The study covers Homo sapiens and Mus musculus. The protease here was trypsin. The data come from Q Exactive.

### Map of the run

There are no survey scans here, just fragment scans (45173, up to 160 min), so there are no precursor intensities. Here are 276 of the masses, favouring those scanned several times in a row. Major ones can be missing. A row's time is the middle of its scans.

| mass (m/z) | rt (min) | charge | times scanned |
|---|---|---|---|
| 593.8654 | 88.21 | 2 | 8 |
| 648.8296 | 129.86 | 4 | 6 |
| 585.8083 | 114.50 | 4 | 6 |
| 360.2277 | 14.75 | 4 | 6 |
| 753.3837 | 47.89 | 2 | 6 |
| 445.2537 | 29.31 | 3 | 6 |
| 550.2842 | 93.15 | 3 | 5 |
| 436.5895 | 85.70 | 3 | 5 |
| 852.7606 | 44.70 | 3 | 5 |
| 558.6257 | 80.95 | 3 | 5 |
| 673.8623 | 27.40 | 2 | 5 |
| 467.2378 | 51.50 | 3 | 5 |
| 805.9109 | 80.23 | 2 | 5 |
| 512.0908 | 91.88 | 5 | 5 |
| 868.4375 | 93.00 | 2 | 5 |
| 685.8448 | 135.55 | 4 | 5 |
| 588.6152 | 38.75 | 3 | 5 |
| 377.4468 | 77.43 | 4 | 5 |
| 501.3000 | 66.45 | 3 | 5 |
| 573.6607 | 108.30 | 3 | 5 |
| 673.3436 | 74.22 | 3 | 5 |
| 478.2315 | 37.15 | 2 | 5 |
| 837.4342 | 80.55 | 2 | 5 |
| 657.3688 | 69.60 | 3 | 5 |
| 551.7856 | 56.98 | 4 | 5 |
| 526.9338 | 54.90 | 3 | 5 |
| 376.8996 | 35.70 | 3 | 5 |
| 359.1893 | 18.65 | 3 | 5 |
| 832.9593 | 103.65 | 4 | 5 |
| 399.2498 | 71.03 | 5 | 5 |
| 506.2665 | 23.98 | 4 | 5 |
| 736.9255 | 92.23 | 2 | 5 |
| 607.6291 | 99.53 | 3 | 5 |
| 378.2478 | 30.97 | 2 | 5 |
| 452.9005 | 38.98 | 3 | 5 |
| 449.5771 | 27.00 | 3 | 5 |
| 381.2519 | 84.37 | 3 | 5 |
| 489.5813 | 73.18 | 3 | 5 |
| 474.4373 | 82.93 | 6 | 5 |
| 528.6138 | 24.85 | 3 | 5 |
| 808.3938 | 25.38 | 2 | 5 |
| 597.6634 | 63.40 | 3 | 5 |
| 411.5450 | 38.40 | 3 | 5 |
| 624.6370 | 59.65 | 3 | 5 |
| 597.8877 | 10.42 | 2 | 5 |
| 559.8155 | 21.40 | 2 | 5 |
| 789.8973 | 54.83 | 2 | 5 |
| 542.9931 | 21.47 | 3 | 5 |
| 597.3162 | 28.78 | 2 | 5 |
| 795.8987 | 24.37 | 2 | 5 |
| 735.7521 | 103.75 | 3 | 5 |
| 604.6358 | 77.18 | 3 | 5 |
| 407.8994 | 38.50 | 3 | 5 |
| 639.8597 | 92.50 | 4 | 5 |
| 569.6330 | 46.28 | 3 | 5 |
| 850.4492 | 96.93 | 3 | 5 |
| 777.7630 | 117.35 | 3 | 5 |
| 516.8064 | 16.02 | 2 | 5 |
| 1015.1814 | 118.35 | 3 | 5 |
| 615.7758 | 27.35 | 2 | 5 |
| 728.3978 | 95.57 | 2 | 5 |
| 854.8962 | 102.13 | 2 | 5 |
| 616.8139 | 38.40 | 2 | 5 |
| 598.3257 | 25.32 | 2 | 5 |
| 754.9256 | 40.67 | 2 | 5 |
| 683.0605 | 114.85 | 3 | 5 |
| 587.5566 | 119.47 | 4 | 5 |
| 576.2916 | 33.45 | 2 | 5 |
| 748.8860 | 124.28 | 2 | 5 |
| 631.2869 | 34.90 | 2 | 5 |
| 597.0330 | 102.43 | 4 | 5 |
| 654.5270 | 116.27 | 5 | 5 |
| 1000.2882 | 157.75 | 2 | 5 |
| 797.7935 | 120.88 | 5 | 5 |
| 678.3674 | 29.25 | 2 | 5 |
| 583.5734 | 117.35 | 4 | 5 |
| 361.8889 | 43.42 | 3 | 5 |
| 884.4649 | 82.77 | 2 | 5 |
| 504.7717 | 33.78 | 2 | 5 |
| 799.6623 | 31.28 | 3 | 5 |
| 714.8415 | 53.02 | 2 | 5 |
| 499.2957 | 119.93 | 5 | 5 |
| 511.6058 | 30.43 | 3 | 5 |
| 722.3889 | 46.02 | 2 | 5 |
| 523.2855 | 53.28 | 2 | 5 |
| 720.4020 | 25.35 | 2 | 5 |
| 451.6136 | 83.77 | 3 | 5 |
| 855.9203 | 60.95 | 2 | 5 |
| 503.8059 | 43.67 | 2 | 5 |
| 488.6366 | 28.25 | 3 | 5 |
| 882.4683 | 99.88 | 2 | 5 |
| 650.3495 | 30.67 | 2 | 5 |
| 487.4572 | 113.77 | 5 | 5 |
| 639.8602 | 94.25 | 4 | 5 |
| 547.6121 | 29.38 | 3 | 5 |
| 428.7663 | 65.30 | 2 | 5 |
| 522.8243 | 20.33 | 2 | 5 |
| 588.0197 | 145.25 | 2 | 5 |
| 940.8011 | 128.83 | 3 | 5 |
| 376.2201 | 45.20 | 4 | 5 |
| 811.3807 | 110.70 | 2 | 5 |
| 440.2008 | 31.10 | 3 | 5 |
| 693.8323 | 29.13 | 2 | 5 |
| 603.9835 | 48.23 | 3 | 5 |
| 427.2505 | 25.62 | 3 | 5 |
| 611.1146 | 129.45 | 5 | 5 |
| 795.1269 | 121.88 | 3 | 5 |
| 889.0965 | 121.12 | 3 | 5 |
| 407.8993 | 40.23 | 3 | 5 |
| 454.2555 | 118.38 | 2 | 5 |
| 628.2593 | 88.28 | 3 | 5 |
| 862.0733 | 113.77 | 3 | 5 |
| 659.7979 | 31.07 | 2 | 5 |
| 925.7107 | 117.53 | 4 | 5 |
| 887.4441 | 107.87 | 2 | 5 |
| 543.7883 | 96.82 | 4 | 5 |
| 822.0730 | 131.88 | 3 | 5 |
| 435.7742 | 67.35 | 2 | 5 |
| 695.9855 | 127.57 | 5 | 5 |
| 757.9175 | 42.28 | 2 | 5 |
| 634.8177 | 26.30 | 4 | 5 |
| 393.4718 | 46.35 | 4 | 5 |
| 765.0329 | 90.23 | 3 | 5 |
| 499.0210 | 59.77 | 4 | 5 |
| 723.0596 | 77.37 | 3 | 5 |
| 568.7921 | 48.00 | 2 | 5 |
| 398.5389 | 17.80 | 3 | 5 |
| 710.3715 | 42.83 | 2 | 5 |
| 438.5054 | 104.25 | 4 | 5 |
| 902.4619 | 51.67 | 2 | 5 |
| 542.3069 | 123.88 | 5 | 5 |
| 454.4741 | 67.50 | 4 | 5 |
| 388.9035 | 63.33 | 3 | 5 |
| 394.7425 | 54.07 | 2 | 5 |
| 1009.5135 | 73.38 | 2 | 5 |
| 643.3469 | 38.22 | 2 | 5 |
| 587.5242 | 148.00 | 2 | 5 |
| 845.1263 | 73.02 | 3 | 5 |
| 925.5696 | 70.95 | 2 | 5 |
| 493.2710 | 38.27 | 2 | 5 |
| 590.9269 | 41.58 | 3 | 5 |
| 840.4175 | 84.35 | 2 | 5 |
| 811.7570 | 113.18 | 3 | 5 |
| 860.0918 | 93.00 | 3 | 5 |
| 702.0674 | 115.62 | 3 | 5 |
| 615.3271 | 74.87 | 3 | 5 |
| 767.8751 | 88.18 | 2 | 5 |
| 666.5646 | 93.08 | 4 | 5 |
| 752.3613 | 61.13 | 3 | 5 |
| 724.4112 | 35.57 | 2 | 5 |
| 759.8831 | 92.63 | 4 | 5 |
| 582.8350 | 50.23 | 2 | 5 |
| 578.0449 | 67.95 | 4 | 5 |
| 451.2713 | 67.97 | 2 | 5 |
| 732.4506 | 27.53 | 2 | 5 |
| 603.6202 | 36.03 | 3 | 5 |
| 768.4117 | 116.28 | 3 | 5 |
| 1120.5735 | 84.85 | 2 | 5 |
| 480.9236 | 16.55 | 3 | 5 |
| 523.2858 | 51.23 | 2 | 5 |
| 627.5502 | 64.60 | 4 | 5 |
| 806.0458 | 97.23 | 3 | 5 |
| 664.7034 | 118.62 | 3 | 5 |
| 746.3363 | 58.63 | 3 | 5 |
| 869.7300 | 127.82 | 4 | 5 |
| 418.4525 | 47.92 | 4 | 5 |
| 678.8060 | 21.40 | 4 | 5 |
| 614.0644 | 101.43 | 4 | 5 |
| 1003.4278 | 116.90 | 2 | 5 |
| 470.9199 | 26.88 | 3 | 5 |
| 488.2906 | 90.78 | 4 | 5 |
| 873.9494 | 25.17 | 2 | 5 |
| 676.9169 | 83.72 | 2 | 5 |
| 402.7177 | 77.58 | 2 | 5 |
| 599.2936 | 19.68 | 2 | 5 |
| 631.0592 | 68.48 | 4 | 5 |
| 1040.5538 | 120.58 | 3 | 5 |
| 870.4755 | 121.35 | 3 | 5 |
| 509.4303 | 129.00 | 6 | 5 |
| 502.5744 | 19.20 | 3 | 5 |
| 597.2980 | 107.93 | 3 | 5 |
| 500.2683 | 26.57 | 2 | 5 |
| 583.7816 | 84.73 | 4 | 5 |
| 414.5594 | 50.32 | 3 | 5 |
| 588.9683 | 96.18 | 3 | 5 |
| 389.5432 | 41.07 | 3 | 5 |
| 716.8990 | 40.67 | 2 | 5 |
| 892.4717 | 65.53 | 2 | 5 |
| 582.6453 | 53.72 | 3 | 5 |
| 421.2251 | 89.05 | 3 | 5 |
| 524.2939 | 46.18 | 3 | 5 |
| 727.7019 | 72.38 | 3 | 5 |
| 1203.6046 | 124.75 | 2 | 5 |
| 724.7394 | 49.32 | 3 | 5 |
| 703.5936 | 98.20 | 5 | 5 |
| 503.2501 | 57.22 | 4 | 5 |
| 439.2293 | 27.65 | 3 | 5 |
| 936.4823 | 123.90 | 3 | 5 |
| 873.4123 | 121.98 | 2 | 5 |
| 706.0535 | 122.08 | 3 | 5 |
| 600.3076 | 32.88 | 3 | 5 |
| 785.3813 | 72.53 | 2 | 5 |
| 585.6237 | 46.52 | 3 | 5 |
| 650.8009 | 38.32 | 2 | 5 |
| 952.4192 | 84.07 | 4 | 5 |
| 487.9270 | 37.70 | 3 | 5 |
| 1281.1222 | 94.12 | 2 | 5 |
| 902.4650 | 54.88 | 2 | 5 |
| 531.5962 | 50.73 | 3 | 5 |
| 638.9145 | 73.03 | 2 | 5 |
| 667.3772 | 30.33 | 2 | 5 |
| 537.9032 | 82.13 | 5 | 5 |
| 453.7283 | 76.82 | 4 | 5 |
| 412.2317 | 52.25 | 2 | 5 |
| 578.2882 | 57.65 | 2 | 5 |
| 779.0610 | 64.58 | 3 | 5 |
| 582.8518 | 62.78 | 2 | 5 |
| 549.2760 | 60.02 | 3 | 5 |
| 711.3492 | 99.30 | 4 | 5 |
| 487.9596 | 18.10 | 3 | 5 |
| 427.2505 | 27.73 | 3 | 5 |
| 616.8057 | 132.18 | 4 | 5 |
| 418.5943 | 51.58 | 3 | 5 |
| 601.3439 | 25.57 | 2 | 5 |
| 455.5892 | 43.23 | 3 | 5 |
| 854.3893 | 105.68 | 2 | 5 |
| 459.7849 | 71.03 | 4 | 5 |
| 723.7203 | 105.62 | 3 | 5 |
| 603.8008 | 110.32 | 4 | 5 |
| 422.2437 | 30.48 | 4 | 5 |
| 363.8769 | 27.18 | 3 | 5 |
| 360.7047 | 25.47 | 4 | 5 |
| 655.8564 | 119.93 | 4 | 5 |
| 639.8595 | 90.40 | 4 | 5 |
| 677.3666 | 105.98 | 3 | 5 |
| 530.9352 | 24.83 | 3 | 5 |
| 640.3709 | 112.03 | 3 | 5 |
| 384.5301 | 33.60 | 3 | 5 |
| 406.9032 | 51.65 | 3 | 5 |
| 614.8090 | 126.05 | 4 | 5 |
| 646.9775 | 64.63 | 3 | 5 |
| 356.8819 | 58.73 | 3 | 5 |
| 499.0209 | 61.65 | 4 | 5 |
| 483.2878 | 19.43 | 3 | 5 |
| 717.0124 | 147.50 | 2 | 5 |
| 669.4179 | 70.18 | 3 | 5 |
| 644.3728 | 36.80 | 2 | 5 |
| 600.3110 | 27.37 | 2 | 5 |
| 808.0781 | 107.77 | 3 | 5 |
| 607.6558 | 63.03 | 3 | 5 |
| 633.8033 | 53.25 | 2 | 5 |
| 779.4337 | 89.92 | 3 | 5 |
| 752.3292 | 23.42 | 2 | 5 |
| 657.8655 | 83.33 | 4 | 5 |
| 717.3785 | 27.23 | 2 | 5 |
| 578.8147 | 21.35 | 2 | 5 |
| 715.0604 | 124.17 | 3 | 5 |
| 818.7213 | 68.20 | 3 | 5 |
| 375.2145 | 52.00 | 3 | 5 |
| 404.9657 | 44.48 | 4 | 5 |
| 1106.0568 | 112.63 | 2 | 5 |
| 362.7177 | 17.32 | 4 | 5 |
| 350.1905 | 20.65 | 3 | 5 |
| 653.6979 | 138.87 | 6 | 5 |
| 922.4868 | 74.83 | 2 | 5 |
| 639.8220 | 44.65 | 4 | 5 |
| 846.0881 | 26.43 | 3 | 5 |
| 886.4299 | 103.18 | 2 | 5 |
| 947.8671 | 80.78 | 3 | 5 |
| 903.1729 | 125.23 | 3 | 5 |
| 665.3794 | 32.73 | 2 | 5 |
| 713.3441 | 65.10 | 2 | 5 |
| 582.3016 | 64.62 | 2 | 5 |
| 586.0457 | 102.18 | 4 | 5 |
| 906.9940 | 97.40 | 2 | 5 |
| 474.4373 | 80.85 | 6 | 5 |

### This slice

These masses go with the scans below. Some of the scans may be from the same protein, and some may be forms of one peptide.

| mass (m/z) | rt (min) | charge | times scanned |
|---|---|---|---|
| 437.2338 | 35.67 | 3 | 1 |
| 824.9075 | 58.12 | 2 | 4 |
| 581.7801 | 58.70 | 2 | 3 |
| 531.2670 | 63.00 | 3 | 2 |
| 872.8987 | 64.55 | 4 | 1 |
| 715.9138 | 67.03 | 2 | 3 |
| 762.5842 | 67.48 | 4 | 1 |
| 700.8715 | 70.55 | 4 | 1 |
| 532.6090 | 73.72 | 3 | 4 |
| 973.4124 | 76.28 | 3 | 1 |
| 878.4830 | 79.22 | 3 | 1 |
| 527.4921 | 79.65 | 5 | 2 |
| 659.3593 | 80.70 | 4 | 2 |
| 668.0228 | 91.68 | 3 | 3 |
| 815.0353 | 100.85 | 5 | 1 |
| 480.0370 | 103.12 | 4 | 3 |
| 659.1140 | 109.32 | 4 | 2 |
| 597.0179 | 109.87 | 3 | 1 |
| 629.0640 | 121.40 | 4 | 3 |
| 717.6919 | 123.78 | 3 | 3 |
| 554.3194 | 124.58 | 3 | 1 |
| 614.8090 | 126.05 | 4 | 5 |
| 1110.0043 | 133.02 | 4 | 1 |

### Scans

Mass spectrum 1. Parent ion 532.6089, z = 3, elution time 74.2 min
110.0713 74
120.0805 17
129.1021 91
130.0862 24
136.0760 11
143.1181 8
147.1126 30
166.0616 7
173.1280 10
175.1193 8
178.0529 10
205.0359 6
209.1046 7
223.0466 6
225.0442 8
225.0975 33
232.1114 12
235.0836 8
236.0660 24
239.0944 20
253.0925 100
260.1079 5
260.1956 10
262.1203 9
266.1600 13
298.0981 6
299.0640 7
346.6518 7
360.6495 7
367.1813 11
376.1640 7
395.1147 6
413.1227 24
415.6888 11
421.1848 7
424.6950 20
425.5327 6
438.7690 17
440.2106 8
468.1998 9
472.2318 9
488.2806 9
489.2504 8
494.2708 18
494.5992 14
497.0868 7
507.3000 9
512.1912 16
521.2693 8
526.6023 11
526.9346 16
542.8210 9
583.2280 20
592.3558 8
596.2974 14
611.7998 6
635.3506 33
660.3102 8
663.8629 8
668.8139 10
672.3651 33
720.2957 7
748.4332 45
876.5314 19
Assigned peaks: 147.1126 y_1; 260.1956 y_2; 488.2806 y_4; 635.3506 y_5; 748.4332 y_6; 876.5314 y_7; 438.7690 y_7(2+); 507.3000 y_8(2+); 542.8210 y_9(2+); 592.3558 y_10(2+); 672.3651 y_11(2+); 253.0925 b_2; 413.1227 b_3; 512.1912 b_4; 583.2280 b_5; 720.2957 b_6; 360.6495 b_6(2+); 424.6950 b_7(2+); 611.7998 b_10(2+); 668.8139 b_11(2+); 129.1021 y_1-H2O; 130.0862 y_1-NH3; 235.0836 b_2-H2O; 395.1147 b_3-H2O; 415.6888 b_7-H2O(2+); 472.2318 b_8-H2O(2+); 225.0975 a_2; 526.6023 prec-H2O(3+); 526.9346 prec-NH3(3+); 209.1046 int(AH); 232.1114 int(C(+57.02)V-CO); 260.1079 int(C(+57.02)V); 262.1203 int(FN); 266.1600 int(HK); 298.0981 int(HC(+57.02)); 376.1640 int(FNN); 468.1998 int(HC(+57.02)VA); 110.0713 H immonium; 120.0805 F immonium
Rank 1: DHC(+57.02)VAHKLFNNLK, very high
Source protein: Cytochrome b-c1 complex subunit 6, mitochondrial (UQCRH, P07919) (or a close relative)

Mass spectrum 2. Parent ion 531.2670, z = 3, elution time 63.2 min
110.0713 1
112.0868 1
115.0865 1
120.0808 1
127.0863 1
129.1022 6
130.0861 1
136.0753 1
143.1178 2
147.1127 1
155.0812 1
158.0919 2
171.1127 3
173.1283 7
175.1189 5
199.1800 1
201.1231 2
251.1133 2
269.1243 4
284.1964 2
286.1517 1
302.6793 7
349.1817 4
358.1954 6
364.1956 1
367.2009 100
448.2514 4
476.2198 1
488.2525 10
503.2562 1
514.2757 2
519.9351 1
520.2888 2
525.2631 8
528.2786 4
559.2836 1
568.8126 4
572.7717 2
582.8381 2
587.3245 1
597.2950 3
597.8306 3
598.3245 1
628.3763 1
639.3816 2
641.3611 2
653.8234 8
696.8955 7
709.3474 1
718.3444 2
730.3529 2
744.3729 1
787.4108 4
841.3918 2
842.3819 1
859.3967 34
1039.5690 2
Assigned peaks: 175.1189 y_1; 349.1817 y_3; 448.2514 y_4; 302.6793 y_5(2+); 367.2009 y_6(2+); 476.2198 y_8(2+); 653.8234 y_11(2+); 488.2525 y_12(3+); 286.1517 b_2; 528.2786 b_4; 641.3611 b_5; 744.3729 b_6; 859.3967 b_7; 572.7717 b_9(2+); 709.3474 b_12(2+); 158.0919 y_1-NH3; 587.3245 y_5-NH3; 358.1954 y_6-H2O(2+); 269.1243 b_2-NH3; 841.3918 b_7-H2O; 525.2631 prec-H2O(3+); 112.0868 R-NH3 immonium
Rank 1: ERLELCDERVSSR, very high
Source protein: Cytochrome b-c1 complex subunit 6, mitochondrial (UQCRH, P07919)

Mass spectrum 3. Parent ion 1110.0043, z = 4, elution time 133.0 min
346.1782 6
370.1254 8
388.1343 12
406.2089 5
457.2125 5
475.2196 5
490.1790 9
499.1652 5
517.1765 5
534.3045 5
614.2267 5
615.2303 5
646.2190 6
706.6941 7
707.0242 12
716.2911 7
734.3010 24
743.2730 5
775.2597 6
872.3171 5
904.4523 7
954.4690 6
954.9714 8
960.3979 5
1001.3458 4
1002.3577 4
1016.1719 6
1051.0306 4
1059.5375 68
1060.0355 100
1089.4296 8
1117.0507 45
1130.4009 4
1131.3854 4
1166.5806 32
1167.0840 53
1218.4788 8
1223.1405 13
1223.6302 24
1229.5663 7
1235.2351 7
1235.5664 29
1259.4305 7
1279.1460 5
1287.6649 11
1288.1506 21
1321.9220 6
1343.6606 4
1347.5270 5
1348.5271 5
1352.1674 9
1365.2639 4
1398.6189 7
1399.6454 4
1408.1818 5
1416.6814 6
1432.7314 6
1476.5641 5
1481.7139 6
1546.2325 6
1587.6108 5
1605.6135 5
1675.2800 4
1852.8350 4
Assigned peaks: 406.2089 y_3; 534.3045 y_4; 954.4690 y_15(2+); 1059.5375 y_17(2+); 706.6941 y_17(3+); 1117.0507 y_18(2+); 1166.5806 y_19(2+); 1223.1405 y_20(2+); 1352.1674 y_22(2+); 1416.6814 y_23(2+); 1235.2351 y_30(3+); 346.1782 b_3; 475.2196 b_4; 734.3010 b_7; 960.3979 b_9; 1089.4296 b_10; 1218.4788 b_11; 1347.5270 b_12; 1476.5641 b_13; 1605.6135 b_14; 1051.0306 y_17-NH3(2+); 1279.1460 y_21-NH3(2+); 1343.6606 y_22-NH3(2+); 1408.1818 y_23-NH3(2+); 457.2125 b_4-H2O; 716.2911 b_7-H2O; 1587.6108 b_14-H2O; 370.1254 int(EEE-H2O); 388.1343 int(EEE); 517.1765 int(EEEE); 614.2267 int(PEEEE); 743.2730 int(PEEEEE); 707.0242 y_17(3+) isotope; 954.9714 y_15(2+) isotope; 1060.0355 y_17(2+) isotope; 1167.0840 y_19(2+) isotope; 1348.5271 b_12 isotope
Rank 1: MLTESGDPEEEEEEEEELVDPLTTVREQC(+57.02)EQLEKC(+57.02)VK, very high
Source protein: Cytochrome b-c1 complex subunit 6, mitochondrial (UQCRH, P07919) (or a close relative)

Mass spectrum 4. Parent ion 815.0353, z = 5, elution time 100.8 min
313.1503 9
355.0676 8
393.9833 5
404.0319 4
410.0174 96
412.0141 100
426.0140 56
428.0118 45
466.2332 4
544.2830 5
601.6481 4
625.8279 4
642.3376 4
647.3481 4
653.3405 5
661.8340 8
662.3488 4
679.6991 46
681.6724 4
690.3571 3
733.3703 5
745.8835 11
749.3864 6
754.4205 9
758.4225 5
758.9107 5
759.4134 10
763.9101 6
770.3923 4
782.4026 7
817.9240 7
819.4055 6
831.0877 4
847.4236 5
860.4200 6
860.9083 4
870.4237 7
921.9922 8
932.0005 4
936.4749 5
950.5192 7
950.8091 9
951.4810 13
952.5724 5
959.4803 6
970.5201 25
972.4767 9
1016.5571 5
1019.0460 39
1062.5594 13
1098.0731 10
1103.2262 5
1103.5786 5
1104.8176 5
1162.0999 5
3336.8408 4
Assigned peaks: 754.4205 y_6; 921.9922 y_17(2+); 970.5201 y_18(2+); 647.3481 y_18(3+); 1019.0460 y_19(2+); 679.6991 y_19(3+); 1062.5594 y_20(2+); 1098.0731 y_21(2+); 1162.0999 y_22(2+); 313.1503 b_4
Rank 1: GSPAPAVLAEEARAEGQLQASPPGAAEGHLEKPVPEPQRK with an M+1 precursor, low
Source protein: Isoform 2 of NADH dehydrogenase [ubiquinone] flavoprotein 3, mitochondrial (NDUFV3, P56181-2), if the peptide is right

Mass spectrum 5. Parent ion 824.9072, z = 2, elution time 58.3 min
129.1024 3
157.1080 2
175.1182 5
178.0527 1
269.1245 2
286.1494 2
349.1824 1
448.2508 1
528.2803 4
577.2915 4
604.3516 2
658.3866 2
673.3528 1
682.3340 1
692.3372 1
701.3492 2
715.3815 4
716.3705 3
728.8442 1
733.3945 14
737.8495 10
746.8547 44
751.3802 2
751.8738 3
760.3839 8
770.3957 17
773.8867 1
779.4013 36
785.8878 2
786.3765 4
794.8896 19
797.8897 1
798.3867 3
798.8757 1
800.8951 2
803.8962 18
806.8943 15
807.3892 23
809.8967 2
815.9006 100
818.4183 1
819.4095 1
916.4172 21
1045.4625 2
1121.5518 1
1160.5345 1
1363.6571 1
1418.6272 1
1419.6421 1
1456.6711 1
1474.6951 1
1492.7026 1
Compared with scan 2, this peptide measures about 57.02 Da heavier. The peaks in common include that scan's b_2, b_4, y_1, y_3 and y_4. Moved by the same mass, divided by the ion's charge: scan 2's b_7 to 916.4172, b_12(2+) to 737.8495, y_11(2+) to 682.3340.
Assigned peaks: 175.1182 y_1; 349.1824 y_3; 448.2508 y_4; 604.3516 y_5; 733.3945 y_6; 1363.6571 y_11; 682.3340 y_11(2+); 760.3839 y_12(2+); 286.1494 b_2; 528.2803 b_4; 916.4172 b_7; 1045.4625 b_8; 1474.6951 b_12; 737.8495 b_12(2+); 157.1080 y_1-H2O; 715.3815 y_6-H2O; 716.3705 y_6-NH3; 751.3802 y_12-H2O(2+); 751.8738 y_12-NH3(2+); 269.1245 b_2-NH3; 1456.6711 b_12-H2O; 728.8442 b_12-H2O(2+); 815.9006 prec-H2O(2+)
Rank 1: ERLELC(+57.02)DERVSSR, very high
Source protein: Cytochrome b-c1 complex subunit 6, mitochondrial (UQCRH, P07919)

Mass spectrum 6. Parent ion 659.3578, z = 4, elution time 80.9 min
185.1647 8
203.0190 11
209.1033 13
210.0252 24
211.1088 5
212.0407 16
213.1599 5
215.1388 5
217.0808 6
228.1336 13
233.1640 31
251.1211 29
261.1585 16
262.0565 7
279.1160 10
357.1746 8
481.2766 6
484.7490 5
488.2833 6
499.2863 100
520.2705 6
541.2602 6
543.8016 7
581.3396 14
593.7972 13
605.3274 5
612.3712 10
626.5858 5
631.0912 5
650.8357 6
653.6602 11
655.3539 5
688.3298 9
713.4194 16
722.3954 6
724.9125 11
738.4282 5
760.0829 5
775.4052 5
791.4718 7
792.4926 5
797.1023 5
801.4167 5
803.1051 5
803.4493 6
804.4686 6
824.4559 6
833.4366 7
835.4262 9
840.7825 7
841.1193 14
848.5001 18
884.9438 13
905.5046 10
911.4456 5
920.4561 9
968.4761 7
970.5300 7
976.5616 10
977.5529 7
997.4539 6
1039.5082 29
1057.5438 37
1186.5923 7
Assigned peaks: 581.3396 y_5; 791.4718 y_7; 848.5001 y_8; 724.9125 y_13(2+); 722.3954 y_19(3+); 760.0829 y_20(3+); 803.1051 y_21(3+); 841.1193 y_22(3+); 228.1336 b_2; 357.1746 b_3; 1186.5923 b_10; 593.7972 b_10(2+); 211.1088 b_2-NH3; 911.4456 b_8-H2O; 884.9438 b_15-H2O(2+)
Rank 1: LNEIDKESQ(+0.98)KPFEVKGPLPVHTK, moderate
Source protein: Isoform 2 of NADH dehydrogenase [ubiquinone] flavoprotein 3, mitochondrial (NDUFV3, P56181-2), if the peptide is right

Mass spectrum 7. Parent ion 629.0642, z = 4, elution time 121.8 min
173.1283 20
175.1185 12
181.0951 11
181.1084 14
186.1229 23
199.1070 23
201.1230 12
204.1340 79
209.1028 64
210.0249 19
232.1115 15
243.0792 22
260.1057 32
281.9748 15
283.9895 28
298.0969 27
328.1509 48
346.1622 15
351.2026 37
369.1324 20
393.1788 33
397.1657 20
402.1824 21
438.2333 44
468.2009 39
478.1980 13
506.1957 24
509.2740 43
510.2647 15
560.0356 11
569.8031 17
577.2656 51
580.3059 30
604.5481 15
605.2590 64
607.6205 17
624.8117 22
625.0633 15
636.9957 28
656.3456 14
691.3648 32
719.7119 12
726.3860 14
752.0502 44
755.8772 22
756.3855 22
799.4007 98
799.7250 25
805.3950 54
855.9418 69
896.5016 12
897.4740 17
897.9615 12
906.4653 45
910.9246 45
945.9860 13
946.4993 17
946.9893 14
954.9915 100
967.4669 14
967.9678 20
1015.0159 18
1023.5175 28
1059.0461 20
Assigned peaks: 204.1340 y_2; 351.2026 y_3; 438.2333 y_4; 509.2740 y_5; 580.3059 y_6; 691.3648 y_13(2+); 755.8772 y_14(2+); 799.4007 y_15(2+); 855.9418 y_16(2+); 906.4653 y_17(2+); 954.9915 y_18(2+); 636.9957 y_18(3+); 1023.5175 y_19(2+); 1059.0461 y_20(2+); 752.0502 y_21(3+); 805.3950 y_22(3+); 260.1057 b_2; 397.1657 b_3; 468.2009 b_4; 605.2590 b_5; 402.1824 b_7(2+); 910.9246 b_16(2+); 607.6205 b_16(3+); 967.4669 b_17(2+); 186.1229 y_2-H2O; 897.9615 y_17-NH3(2+); 945.9860 y_18-H2O(2+); 1015.0159 y_19-NH3(2+); 393.1788 b_7-H2O(2+); 232.1115 a_2; 577.2656 a_5; 624.8117 prec-NH3(4+); 173.1283 int(LS-CO); 181.0951 int(PT-H2O); 181.1084 int(HA-CO); 199.1070 int(PT); 201.1230 int(LS); 209.1028 int(HA); 298.0969 int(C(+57.02)H); 346.1622 int(HAH); 369.1324 int(C(+57.02)HA); 625.0633 prec-NH3(4+) isotope; 756.3855 y_14(2+) isotope; 967.9678 b_17(2+) isotope
Rank 1: VC(+57.02)HAHPTLSEAFREANLAASFGK, very high
Source protein: Dihydrolipoyl dehydrogenase, mitochondrial (DLD, P09622)

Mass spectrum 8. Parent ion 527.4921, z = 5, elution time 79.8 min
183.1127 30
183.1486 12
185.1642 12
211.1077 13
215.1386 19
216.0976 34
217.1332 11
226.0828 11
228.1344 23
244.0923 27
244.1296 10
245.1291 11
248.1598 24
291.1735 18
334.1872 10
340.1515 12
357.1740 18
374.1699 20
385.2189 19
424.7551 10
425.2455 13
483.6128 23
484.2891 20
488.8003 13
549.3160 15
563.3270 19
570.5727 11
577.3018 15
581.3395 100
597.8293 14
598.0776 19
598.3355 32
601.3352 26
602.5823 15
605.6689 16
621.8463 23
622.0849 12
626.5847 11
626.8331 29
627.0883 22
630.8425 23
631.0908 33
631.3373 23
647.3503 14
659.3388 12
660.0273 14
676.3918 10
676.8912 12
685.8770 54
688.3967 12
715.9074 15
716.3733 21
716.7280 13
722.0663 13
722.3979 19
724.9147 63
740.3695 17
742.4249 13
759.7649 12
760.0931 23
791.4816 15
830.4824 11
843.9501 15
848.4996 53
Assigned peaks: 248.1598 y_2; 385.2189 y_3; 484.2891 y_4; 581.3395 y_5; 291.1735 y_5(2+); 791.4816 y_7; 848.4996 y_8; 424.7551 y_8(2+); 488.8003 y_9(2+); 676.3918 y_12(2+); 724.9147 y_13(2+); 483.6128 y_13(3+); 722.0663 y_19(3+); 759.7649 y_20(3+); 228.1344 b_2; 357.1740 b_3; 647.3503 b_17(3+); 563.3270 y_5-H2O; 830.4824 y_8-H2O; 715.9074 y_13-H2O(2+); 211.1077 b_2-NH3; 340.1515 b_3-NH3; 334.1872 int(PVH); 374.1699 int(PFE); 601.3352 int(PFEVK); 676.8912 y_12(2+) isotope; 722.3979 y_19(3+) isotope; 760.0931 y_20(3+) isotope
Rank 1: LNEIDKESQKPFEVKGPLPVHTK, very high
Source protein: Isoform 2 of NADH dehydrogenase [ubiquinone] flavoprotein 3, mitochondrial (NDUFV3, P56181-2)

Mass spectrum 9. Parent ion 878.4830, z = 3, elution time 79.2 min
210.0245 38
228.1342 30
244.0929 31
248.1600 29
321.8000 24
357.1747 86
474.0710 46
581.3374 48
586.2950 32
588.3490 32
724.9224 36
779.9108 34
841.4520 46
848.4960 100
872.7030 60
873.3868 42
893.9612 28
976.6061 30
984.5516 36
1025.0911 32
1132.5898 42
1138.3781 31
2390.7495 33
Same neutral mass as scan 8, in a different charge state. Shared peaks include scan 8's b_2, b_3, y_2, y_5, y_8 and y_13(2+).
Assigned peaks: 248.1600 y_2; 581.3374 y_5; 848.4960 y_8; 976.6061 y_9; 724.9224 y_13(2+); 1025.0911 y_18(2+); 228.1342 b_2; 357.1747 b_3; 244.0929 int(NE)
Rank 1: LNEIDKESQKPFEVKGPLPVHTK, high
Source protein: Isoform 2 of NADH dehydrogenase [ubiquinone] flavoprotein 3, mitochondrial (NDUFV3, P56181-2)

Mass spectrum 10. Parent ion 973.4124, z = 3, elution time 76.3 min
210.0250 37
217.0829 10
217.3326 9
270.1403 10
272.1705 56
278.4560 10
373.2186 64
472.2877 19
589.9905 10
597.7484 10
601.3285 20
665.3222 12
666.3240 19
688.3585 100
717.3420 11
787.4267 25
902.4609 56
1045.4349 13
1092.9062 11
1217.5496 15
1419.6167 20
Assigned peaks: 272.1705 y_2; 373.2186 y_3; 472.2877 y_4; 601.3285 y_5; 688.3585 y_6; 787.4267 y_7; 902.4609 y_8; 1217.5496 y_11; 1419.6167 y_13; 270.1403 b_3-H2O; 217.0829 int(SE)
Rank 1: VTSPSSSSSSSSSDSESDDEADVSEVTPR, high
Source protein: Isoform 2 of NADH dehydrogenase [ubiquinone] flavoprotein 3, mitochondrial (NDUFV3, P56181-2)

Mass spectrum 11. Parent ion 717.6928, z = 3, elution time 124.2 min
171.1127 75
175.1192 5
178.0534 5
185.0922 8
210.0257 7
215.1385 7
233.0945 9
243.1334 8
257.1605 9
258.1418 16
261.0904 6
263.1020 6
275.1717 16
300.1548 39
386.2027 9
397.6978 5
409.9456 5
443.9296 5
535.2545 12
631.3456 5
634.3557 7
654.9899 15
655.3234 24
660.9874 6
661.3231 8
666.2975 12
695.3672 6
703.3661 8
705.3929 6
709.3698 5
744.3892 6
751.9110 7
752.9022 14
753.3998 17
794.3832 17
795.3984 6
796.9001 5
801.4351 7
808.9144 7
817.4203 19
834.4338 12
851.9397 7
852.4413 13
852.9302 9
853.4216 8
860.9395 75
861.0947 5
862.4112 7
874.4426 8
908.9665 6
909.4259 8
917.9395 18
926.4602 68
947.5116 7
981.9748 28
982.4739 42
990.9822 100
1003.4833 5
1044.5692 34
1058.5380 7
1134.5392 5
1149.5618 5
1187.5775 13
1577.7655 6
Assigned peaks: 275.1717 y_2; 535.2545 y_4; 666.2975 y_5; 794.3832 y_6; 397.6978 y_6(2+); 909.4259 y_7; 703.3661 y_11(2+); 752.9022 y_12(2+); 817.4203 y_13(2+); 860.9395 y_14(2+); 926.4602 y_15(2+); 990.9822 y_16(2+); 660.9874 y_16(3+); 171.1127 b_2; 300.1548 b_3; 808.9144 b_14(2+); 257.1605 y_2-H2O; 258.1418 y_2-NH3; 386.2027 y_3-H2O; 744.3892 y_12-NH3(2+); 851.9397 y_14-H2O(2+); 917.9395 y_15-NH3(2+); 981.9748 y_16-H2O(2+); 982.4739 y_16-NH3(2+); 215.1385 int(IE-CO); 233.0945 int(EM-CO); 243.1334 int(IE); 261.0904 int(EM); 661.3231 y_16(3+) isotope; 753.3998 y_12(2+) isotope; 852.4413 y_14-H2O(2+) isotope
Rank 1: GIEMSEVRLNLDKMMEQK, very high
Source protein: Dihydrolipoyl dehydrogenase, mitochondrial (DLD, P09622)
Further peaks fit a co-eluting peptide: FDQPLEASTWLK [z=2] - 263.1020 b_2; 634.3557 y_5; 705.3929 y_6; 834.4338 y_7; 1044.5692 y_9

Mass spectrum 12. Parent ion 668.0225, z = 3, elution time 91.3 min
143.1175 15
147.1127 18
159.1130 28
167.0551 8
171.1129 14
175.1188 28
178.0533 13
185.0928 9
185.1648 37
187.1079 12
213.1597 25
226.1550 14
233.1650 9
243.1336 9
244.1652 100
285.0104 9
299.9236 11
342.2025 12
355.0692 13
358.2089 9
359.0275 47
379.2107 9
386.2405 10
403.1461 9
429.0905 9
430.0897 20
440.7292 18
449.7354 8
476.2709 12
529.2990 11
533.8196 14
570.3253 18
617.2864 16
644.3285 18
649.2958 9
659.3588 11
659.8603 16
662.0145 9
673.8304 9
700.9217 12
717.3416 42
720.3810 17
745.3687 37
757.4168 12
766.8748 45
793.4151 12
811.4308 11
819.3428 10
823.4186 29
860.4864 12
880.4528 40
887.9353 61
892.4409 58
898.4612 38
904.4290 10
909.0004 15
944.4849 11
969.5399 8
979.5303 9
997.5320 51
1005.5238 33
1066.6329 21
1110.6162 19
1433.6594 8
Assigned peaks: 147.1127 y_1; 244.1652 y_2; 529.2990 y_5; 644.3285 y_6; 745.3687 y_7; 892.4409 y_8; 1005.5238 y_9; 386.2405 b_4; 570.3253 b_6; 811.4308 b_9; 898.4612 b_10; 449.7354 b_10(2+); 997.5320 b_11; 1110.6162 b_12; 226.1550 y_2-H2O; 793.4151 b_9-H2O; 880.4528 b_10-H2O; 440.7292 b_10-H2O(2+); 969.5399 a_11; 662.0145 prec-H2O(3+); 143.1175 int(VA-CO); 159.1130 int(SV-CO); 171.1129 int(VA); 185.0928 int(SP); 185.1648 int(VL-CO); 187.1079 int(SV); 213.1597 int(VL); 403.1461 int(TDEG)
Rank 1: KVASPSPSGSVLFTDEGVPK, very high
Source protein: Isoform 2 of NADH dehydrogenase [ubiquinone] flavoprotein 3, mitochondrial (NDUFV3, P56181-2)

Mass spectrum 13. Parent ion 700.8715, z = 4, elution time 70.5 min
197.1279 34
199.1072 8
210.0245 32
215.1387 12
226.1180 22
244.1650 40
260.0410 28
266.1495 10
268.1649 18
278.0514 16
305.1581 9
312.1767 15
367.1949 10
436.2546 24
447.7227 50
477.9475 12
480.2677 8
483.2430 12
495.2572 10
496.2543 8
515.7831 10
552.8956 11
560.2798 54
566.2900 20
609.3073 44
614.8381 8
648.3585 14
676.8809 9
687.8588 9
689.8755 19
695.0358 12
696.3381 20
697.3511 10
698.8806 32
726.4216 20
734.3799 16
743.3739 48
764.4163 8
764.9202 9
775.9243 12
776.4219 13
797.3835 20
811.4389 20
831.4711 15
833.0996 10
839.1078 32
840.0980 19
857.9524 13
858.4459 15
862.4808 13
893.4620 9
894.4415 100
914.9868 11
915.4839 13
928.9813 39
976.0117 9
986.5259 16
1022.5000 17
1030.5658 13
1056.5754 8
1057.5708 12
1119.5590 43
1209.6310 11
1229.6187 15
Assigned peaks: 312.1767 y_2; 609.3073 y_5; 305.1581 y_5(2+); 696.3381 y_6; 797.3835 y_7; 894.4415 y_8; 447.7227 y_8(2+); 483.2430 y_9(2+); 1022.5000 y_10; 1119.5590 y_11; 560.2798 y_11(2+); 743.3739 y_15(2+); 1209.6310 y_26(2+); 839.1078 y_27(3+); 215.1387 b_2; 734.3799 y_15-H2O(2+); 197.1279 b_2-H2O; 268.1649 b_3-H2O; 199.1072 int(TP); 226.1180 int(PGA); 266.1495 int(APP); 367.1949 int(TAPP); 495.2572 int(PPGTAA)
Rank 1: ITAPPGTAAAPAKPAPPATPGAPTSPAEHR, high
Source protein: Distal membrane-arm assembly complex protein 1 (DMAC1, Q96GE9)

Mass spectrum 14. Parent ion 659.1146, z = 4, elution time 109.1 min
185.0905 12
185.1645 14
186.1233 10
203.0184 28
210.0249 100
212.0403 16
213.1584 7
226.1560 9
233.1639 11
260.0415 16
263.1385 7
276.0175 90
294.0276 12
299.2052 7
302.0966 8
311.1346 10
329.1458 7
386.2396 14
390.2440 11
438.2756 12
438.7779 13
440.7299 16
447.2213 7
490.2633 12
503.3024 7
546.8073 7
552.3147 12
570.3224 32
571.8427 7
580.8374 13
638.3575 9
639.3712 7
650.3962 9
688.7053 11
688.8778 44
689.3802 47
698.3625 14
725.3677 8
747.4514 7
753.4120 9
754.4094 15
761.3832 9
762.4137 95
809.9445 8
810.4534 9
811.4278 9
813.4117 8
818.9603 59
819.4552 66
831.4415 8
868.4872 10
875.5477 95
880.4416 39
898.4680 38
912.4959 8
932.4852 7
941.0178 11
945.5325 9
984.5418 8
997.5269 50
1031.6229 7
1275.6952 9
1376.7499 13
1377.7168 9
Relative to scan 12, this peptide measures about 631.38 Da heavier. Recurring here: that scan's b_4, b_6, b_9, b_10 and b_11. Shifted by that mass: that scan's y_2 to 875.5477 (y_7 here), y_6 to 1275.6952 (y_11 here), y_7 to 1376.7499 (y_12 here).
Assigned peaks: 390.2440 y_3; 650.3962 y_5; 875.5477 y_7; 438.2756 y_7(2+); 1031.6229 y_9; 580.8374 y_10(2+); 1275.6952 y_11; 638.3575 y_11(2+); 1376.7499 y_12; 688.8778 y_12(2+); 762.4137 y_13(2+); 818.9603 y_14(2+); 868.4872 y_15(2+); 688.7053 y_19(3+); 299.2052 b_3; 386.2396 b_4; 570.3224 b_6; 754.4094 b_8; 811.4278 b_9; 898.4680 b_10; 997.5269 b_11; 571.8427 y_10-H2O(2+); 753.4120 y_13-H2O(2+); 809.9445 y_14-H2O(2+); 810.4534 y_14-NH3(2+); 552.3147 b_6-H2O; 880.4416 b_10-H2O; 440.7299 b_10-H2O(2+); 490.2633 b_11-H2O(2+); 546.8073 b_12-H2O(2+); 185.0905 int(SP); 185.1645 int(VL-CO); 213.1584 int(VL); 226.1560 int(PK); 302.0966 int(DEG); 329.1458 int(SPSG); 438.7779 y_7(2+) isotope; 689.3802 y_12(2+) isotope; 819.4552 y_14(2+) isotope
Rank 1: KVASPSPSGSVLFTDEGVPKFLSRK, very high
Source protein: Isoform 2 of NADH dehydrogenase [ubiquinone] flavoprotein 3, mitochondrial (NDUFV3, P56181-2)

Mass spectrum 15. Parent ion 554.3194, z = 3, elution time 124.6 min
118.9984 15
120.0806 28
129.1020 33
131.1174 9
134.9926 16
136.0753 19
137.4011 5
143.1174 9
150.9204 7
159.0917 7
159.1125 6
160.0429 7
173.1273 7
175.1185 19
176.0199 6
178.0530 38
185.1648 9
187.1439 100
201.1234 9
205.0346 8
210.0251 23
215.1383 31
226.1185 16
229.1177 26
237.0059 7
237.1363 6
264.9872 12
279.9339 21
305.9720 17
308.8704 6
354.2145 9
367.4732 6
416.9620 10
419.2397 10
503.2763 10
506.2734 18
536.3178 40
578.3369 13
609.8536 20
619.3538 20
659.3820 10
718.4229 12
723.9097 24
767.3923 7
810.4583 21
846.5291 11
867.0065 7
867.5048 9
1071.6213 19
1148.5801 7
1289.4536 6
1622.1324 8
Assigned peaks: 175.1185 y_1; 419.2397 y_3; 506.2734 y_4; 619.3538 y_5; 718.4229 y_6; 846.5291 y_7; 1071.6213 y_9; 536.3178 y_9(2+); 609.8536 y_10(2+); 723.9097 y_12(2+); 215.1383 b_2; 578.3369 b_10(2+); 187.1439 a_2; 173.1273 int(LS-CO); 201.1234 int(LS); 226.1185 int(PQ); 229.1177 int(VE); 354.2145 int(PQK); 120.0806 F immonium
Rank 1: TLVEFPQKVLSPFR, very high
Source protein: Isoform 2 of NADH dehydrogenase [ubiquinone] flavoprotein 3, mitochondrial (NDUFV3, P56181-2)

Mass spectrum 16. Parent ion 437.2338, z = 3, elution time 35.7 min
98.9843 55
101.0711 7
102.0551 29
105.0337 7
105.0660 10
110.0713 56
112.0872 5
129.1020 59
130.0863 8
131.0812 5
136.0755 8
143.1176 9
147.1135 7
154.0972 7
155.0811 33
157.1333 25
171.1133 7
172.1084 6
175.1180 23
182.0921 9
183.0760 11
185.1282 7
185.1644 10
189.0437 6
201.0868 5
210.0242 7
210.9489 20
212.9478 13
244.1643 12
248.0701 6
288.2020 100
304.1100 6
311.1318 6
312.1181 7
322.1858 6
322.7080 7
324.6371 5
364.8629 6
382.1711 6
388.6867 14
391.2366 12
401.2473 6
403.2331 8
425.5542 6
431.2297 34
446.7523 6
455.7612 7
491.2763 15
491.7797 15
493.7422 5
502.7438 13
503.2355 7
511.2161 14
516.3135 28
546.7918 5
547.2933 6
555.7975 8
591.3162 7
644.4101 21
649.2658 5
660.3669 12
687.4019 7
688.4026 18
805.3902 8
Assigned peaks: 175.1180 y_1; 288.2020 y_2; 403.2331 y_3; 516.3135 y_4; 644.4101 y_5; 322.7080 y_5(2+); 391.2366 y_6(2+); 455.7612 y_7(2+); 491.2763 y_8(2+); 555.7975 y_9(2+); 591.3162 y_10(2+); 446.7523 y_7-H2O(2+); 546.7918 y_9-H2O(2+); 182.0921 b_2-H2O; 183.0760 b_2-NH3; 311.1318 b_3-H2O; 312.1181 b_3-NH3; 382.1711 b_4-H2O; 511.2161 b_5-H2O; 324.6371 b_6-H2O(2+); 388.6867 b_7-H2O(2+); 502.7438 b_9-H2O(2+); 503.2355 b_9-NH3(2+); 101.0711 a_1; 172.1084 a_2; 431.2297 prec-H2O(3+); 201.0868 int(AE); 102.0551 E immonium; 110.0713 H immonium; 112.0872 R-NH3 immonium; 491.7797 y_8(2+) isotope; 547.2933 y_9-H2O(2+) isotope
Rank 1: QAEAEHKIDLR, very high
Source protein: Catechol O-methyltransferase domain-containing protein 1 (COMTD1, Q86VU5)

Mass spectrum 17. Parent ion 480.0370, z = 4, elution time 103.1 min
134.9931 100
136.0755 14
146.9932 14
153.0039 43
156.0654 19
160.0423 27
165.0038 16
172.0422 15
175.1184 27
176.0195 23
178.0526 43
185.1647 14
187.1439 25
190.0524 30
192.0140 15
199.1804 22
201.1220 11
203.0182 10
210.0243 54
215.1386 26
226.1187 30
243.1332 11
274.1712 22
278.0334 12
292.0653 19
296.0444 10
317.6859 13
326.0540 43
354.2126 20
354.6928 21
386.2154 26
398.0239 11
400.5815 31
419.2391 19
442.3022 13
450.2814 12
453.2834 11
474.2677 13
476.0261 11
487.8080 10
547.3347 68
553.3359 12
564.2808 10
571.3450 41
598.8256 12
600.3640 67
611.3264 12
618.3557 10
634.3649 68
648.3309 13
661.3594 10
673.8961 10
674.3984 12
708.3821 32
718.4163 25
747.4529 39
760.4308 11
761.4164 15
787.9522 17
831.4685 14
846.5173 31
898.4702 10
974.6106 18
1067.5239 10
Assigned peaks: 450.2814 y_3; 547.3347 y_4; 274.1712 y_4(2+); 634.3649 y_5; 317.6859 y_5(2+); 747.4529 y_6; 846.5173 y_7; 974.6106 y_8; 487.8080 y_8(2+); 600.3640 y_10(2+); 400.5815 y_10(3+); 673.8961 y_11(2+); 787.9522 y_13(2+); 442.3022 b_4; 571.3450 b_5; 718.4163 b_6; 553.3359 b_5-H2O; 354.2126 int(PQK); 453.2834 int(PQKV); 674.3984 y_11(2+) isotope
Rank 1: KTLVEFPQKVLSPFRK, very high
Source protein: Isoform 2 of NADH dehydrogenase [ubiquinone] flavoprotein 3, mitochondrial (NDUFV3, P56181-2)

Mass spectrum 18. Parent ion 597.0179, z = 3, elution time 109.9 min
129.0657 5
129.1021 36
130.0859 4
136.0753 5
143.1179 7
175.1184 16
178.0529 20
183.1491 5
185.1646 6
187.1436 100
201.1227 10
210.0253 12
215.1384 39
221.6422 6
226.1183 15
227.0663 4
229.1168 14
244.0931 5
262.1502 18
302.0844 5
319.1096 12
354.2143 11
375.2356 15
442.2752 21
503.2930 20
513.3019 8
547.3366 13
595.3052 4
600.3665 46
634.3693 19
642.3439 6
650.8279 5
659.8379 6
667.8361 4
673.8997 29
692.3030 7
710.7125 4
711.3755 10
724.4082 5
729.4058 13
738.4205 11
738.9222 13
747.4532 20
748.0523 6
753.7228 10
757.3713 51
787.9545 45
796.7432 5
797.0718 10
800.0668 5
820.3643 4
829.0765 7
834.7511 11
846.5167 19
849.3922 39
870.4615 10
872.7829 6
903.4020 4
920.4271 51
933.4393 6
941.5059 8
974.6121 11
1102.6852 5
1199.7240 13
Relative to scan 17, this peptide measures about 128.09 Da lighter. Recurring here: that scan's y_4, y_5, y_6, y_7, y_8, y_10(2+), y_11(2+) and y_13(2+).
Assigned peaks: 547.3366 y_4; 634.3693 y_5; 747.4532 y_6; 846.5167 y_7; 974.6121 y_8; 1199.7240 y_10; 600.3665 y_10(2+); 673.8997 y_11(2+); 738.4205 y_12(2+); 787.9545 y_13(2+); 215.1384 b_2; 129.1021 y_1-H2O; 130.0859 y_1-NH3; 187.1436 a_2; 201.1227 int(LS); 226.1183 int(PQ); 229.1168 int(VE); 354.2143 int(PQK); 738.9222 y_12(2+) isotope
Rank 1: TLVEFPQKVLSPFRK, very high
Source protein: Isoform 2 of NADH dehydrogenase [ubiquinone] flavoprotein 3, mitochondrial (NDUFV3, P56181-2)

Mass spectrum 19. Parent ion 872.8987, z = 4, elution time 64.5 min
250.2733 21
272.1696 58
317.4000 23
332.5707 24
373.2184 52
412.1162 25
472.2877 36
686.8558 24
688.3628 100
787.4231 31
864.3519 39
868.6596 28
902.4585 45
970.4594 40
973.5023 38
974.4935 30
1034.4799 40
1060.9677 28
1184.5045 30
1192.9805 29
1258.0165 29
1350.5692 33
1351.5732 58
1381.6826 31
Assigned peaks: 272.1696 y_2; 373.2184 y_3; 472.2877 y_4; 688.3628 y_6; 787.4231 y_7; 902.4585 y_8; 973.5023 y_9; 1034.4799 b_21(2+); 1350.5692 b_27(2+); 1184.5045 b_24-NH3(2+)
Rank 1: QVGRKVTSPSSSSSSSSSDSESDDEADVSEVTPR with an M+2 precursor, low
Source protein: Isoform 2 of NADH dehydrogenase [ubiquinone] flavoprotein 3, mitochondrial (NDUFV3, P56181-2), if the peptide is right

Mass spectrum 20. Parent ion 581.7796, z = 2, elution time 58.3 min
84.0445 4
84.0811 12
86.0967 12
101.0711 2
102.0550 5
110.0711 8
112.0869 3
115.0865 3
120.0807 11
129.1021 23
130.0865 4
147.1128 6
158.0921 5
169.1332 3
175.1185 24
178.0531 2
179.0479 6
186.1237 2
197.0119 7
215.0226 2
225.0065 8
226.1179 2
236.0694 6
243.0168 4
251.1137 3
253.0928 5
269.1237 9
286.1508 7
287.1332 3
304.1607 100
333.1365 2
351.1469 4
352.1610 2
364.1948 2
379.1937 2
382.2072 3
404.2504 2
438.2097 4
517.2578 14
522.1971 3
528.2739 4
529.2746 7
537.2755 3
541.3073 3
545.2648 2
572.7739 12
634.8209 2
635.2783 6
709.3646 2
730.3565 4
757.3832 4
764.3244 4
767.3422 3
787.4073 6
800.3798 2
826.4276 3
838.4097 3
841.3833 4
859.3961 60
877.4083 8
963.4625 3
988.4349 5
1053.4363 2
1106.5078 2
Against scan 2, this peptide measures about 429.23 Da lighter. Recurring here: scan 2's b_2, b_4, b_7 and y_1.
Assigned peaks: 175.1185 y_1; 304.1607 y_2; 522.1971 y_4; 635.2783 y_5; 764.3244 y_6; 877.4083 y_7; 517.2578 y_8(2+); 286.1508 b_2; 528.2739 b_4; 859.3961 b_7; 988.4349 b_8; 158.0921 y_1-NH3; 287.1332 y_2-NH3; 269.1237 b_2-NH3; 382.2072 b_3-NH3; 841.3833 b_7-H2O; 102.0550 a_1; 572.7739 prec-H2O(2+); 84.0445 E-H2O immonium; 86.0967 L/I immonium; 112.0869 R-NH3 immonium
Rank 1: ERLELCDER, very high
Source protein: Cytochrome b-c1 complex subunit 6, mitochondrial (UQCRH, P07919)

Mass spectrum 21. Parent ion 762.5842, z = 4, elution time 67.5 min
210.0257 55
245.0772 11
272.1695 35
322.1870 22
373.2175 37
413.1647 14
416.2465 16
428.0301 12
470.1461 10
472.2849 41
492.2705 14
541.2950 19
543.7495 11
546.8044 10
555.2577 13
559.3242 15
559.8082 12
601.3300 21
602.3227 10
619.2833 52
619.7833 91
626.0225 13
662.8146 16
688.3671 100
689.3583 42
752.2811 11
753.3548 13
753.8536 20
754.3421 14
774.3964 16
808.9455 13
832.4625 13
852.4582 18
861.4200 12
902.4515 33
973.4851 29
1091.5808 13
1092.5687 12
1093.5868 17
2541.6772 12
Assigned peaks: 272.1695 y_2; 373.2175 y_3; 472.2849 y_4; 601.3300 y_5; 688.3671 y_6; 902.4515 y_8; 973.4851 y_9; 416.2465 b_4; 774.3964 b_8; 861.4200 b_9
Rank 1: KVTSPSSSSSSSSSDSESDDEADVSEVTPR with an M+1 precursor, high
Source protein: Isoform 2 of NADH dehydrogenase [ubiquinone] flavoprotein 3, mitochondrial (NDUFV3, P56181-2)

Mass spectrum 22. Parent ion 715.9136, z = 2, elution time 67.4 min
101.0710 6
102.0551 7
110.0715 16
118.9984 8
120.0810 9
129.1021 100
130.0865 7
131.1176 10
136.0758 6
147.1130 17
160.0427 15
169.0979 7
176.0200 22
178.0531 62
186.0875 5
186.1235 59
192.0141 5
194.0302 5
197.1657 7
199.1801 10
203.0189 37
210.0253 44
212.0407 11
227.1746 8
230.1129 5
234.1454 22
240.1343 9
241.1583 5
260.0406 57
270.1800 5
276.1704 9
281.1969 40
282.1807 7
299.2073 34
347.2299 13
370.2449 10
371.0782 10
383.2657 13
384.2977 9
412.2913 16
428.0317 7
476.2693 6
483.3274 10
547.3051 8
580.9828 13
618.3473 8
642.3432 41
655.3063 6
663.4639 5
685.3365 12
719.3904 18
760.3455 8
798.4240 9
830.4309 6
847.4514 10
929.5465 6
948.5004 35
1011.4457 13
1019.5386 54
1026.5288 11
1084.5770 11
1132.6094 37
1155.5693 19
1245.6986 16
Assigned peaks: 147.1130 y_1; 234.1454 y_2; 347.2299 y_3; 476.2693 y_4; 547.3051 y_5; 618.3473 y_6; 719.3904 y_7; 847.4514 y_8; 948.5004 y_9; 1019.5386 y_10; 1132.6094 y_11; 1245.6986 y_12; 186.1235 b_2; 299.2073 b_3; 412.2913 b_4; 483.3274 b_5; 129.1021 y_1-H2O; 130.0865 y_1-NH3; 830.4309 y_8-NH3; 169.0979 b_2-NH3; 281.1969 b_3-H2O; 282.1807 b_3-NH3; 384.2977 a_4; 101.0710 Q immonium; 102.0551 E immonium
Rank 1: GKLLATQTAAELSK, very high
Source protein: Isoform 2 of NADH dehydrogenase [ubiquinone] flavoprotein 3, mitochondrial (NDUFV3, P56181-2)

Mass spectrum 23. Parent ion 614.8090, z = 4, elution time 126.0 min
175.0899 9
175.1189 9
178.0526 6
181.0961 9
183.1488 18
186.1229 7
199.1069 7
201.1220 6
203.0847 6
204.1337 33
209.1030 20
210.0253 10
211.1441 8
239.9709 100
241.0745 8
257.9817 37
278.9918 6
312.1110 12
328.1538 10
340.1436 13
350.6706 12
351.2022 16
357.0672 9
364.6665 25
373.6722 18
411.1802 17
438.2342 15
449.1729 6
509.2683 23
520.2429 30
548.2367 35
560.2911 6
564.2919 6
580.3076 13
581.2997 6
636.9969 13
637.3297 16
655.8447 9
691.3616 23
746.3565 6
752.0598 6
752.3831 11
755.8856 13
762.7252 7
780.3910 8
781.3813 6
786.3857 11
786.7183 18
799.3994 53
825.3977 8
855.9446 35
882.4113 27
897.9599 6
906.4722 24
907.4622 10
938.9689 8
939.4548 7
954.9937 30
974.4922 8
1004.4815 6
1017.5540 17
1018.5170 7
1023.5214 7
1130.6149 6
Against scan 7, the neutral mass is about 57.02 Da lighter. Shared peaks include that scan's y_13(2+), y_14(2+), y_15(2+), y_16(2+), y_17(2+), y_18(2+), y_18(3+) and y_19(2+). Shifted by that mass, divided by the ion's charge: that scan's b_2 to 203.0847, b_3 to 340.1436, b_4 to 411.1802, b_5 to 548.2367, b_7(2+) to 373.6722.
Assigned peaks: 204.1337 y_2; 351.2022 y_3; 438.2342 y_4; 509.2683 y_5; 580.3076 y_6; 655.8447 y_12(2+); 691.3616 y_13(2+); 755.8856 y_14(2+); 799.3994 y_15(2+); 855.9446 y_16(2+); 906.4722 y_17(2+); 954.9937 y_18(2+); 636.9969 y_18(3+); 1023.5214 y_19(2+); 564.2919 y_21(4+); 786.3857 y_22(3+); 203.0847 b_2; 340.1436 b_3; 411.1802 b_4; 548.2367 b_5; 373.6722 b_7(2+); 825.3977 b_15(2+); 882.4113 b_16(2+); 186.1229 y_2-H2O; 897.9599 y_17-NH3(2+); 364.6665 b_7-H2O(2+); 175.0899 a_2; 520.2429 a_5; 181.0961 int(PT-H2O); 199.1069 int(PT); 201.1220 int(LS); 209.1030 int(HA); 241.0745 int(CH); 312.1110 int(CHA); 449.1729 int(CHAH); 637.3297 y_18(3+) isotope; 786.7183 y_22(3+) isotope
Rank 1: VCHAHPTLSEAFREANLAASFGK, very high
Source protein: Dihydrolipoyl dehydrogenase, mitochondrial (DLD, P09622)

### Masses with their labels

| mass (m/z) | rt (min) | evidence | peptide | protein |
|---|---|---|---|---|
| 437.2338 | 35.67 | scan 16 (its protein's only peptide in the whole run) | QAEAEHKIDLR | COMTD1 (rests on one peptide) |
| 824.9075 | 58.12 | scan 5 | ERLELC(+57.02)DERVSSR | UQCRH |
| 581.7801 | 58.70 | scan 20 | ERLELCDER | UQCRH |
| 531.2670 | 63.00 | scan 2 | ERLELCDERVSSR | UQCRH |
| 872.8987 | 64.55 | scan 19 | QVGRKVTSPSSSSSSSSSDSESDDEADVSEVTPR with an M+2 precursor (uncertain) | NDUFV3, if the peptide is right |
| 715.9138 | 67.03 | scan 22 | GKLLATQTAAELSK | NDUFV3 |
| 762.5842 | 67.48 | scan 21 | KVTSPSSSSSSSSSDSESDDEADVSEVTPR with an M+1 precursor | NDUFV3 |
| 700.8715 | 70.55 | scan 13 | ITAPPGTAAAPAKPAPPATPGAPTSPAEHR | DMAC1 |
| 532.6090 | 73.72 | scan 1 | DHC(+57.02)VAHKLFNNLK | UQCRH (or a close relative) |
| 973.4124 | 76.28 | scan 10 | VTSPSSSSSSSSSDSESDDEADVSEVTPR | NDUFV3 |
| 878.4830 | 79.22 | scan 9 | LNEIDKESQKPFEVKGPLPVHTK | NDUFV3 |
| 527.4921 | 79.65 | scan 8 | LNEIDKESQKPFEVKGPLPVHTK | NDUFV3 |
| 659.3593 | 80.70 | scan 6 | LNEIDKESQ(+0.98)KPFEVKGPLPVHTK (uncertain) | NDUFV3, if the peptide is right |
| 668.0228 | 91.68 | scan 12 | KVASPSPSGSVLFTDEGVPK | NDUFV3 |
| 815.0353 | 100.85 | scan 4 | GSPAPAVLAEEARAEGQLQASPPGAAEGHLEKPVPEPQRK with an M+1 precursor (uncertain) | NDUFV3, if the peptide is right |
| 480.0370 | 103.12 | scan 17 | KTLVEFPQKVLSPFRK | NDUFV3 |
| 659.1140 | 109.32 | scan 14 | KVASPSPSGSVLFTDEGVPKFLSRK | NDUFV3 |
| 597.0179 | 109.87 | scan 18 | TLVEFPQKVLSPFRK | NDUFV3 |
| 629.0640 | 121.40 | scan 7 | VC(+57.02)HAHPTLSEAFREANLAASFGK | DLD |
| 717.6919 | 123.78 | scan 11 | GIEMSEVRLNLDKMMEQK | DLD |
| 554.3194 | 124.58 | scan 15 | TLVEFPQKVLSPFR | NDUFV3 |
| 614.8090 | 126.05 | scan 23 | VCHAHPTLSEAFREANLAASFGK | DLD |
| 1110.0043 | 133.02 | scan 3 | MLTESGDPEEEEEEEEELVDPLTTVREQC(+57.02)EQLEKC(+57.02)VK | UQCRH (or a close relative) |

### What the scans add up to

- Scans 1, 2, 3, 5 and 20: 4 peptides of Cytochrome b-c1 complex subunit 6, mitochondrial (UQCRH, P07919). These scans cover residues 9-45, 48-60 and 79-91 of its 91 residues. 2 of the peptides could also come from a close relative.
- Scans 7, 11 and 23: 2 peptides of Dihydrolipoyl dehydrogenase, mitochondrial (DLD, P09622). These scans cover residues 110-127 and 483-505 of its 509 residues.
- Scans 8, 9, 10, 12, 14, 15, 17, 18, 21 and 22: 9 peptides of Isoform 2 of NADH dehydrogenase [ubiquinone] flavoprotein 3, mitochondrial (NDUFV3, P56181-2). These scans cover residues 65-78, 95-134, 147-176 and 274-296 of its 473 residues. Scans 4, 6 and 19 may belong here too.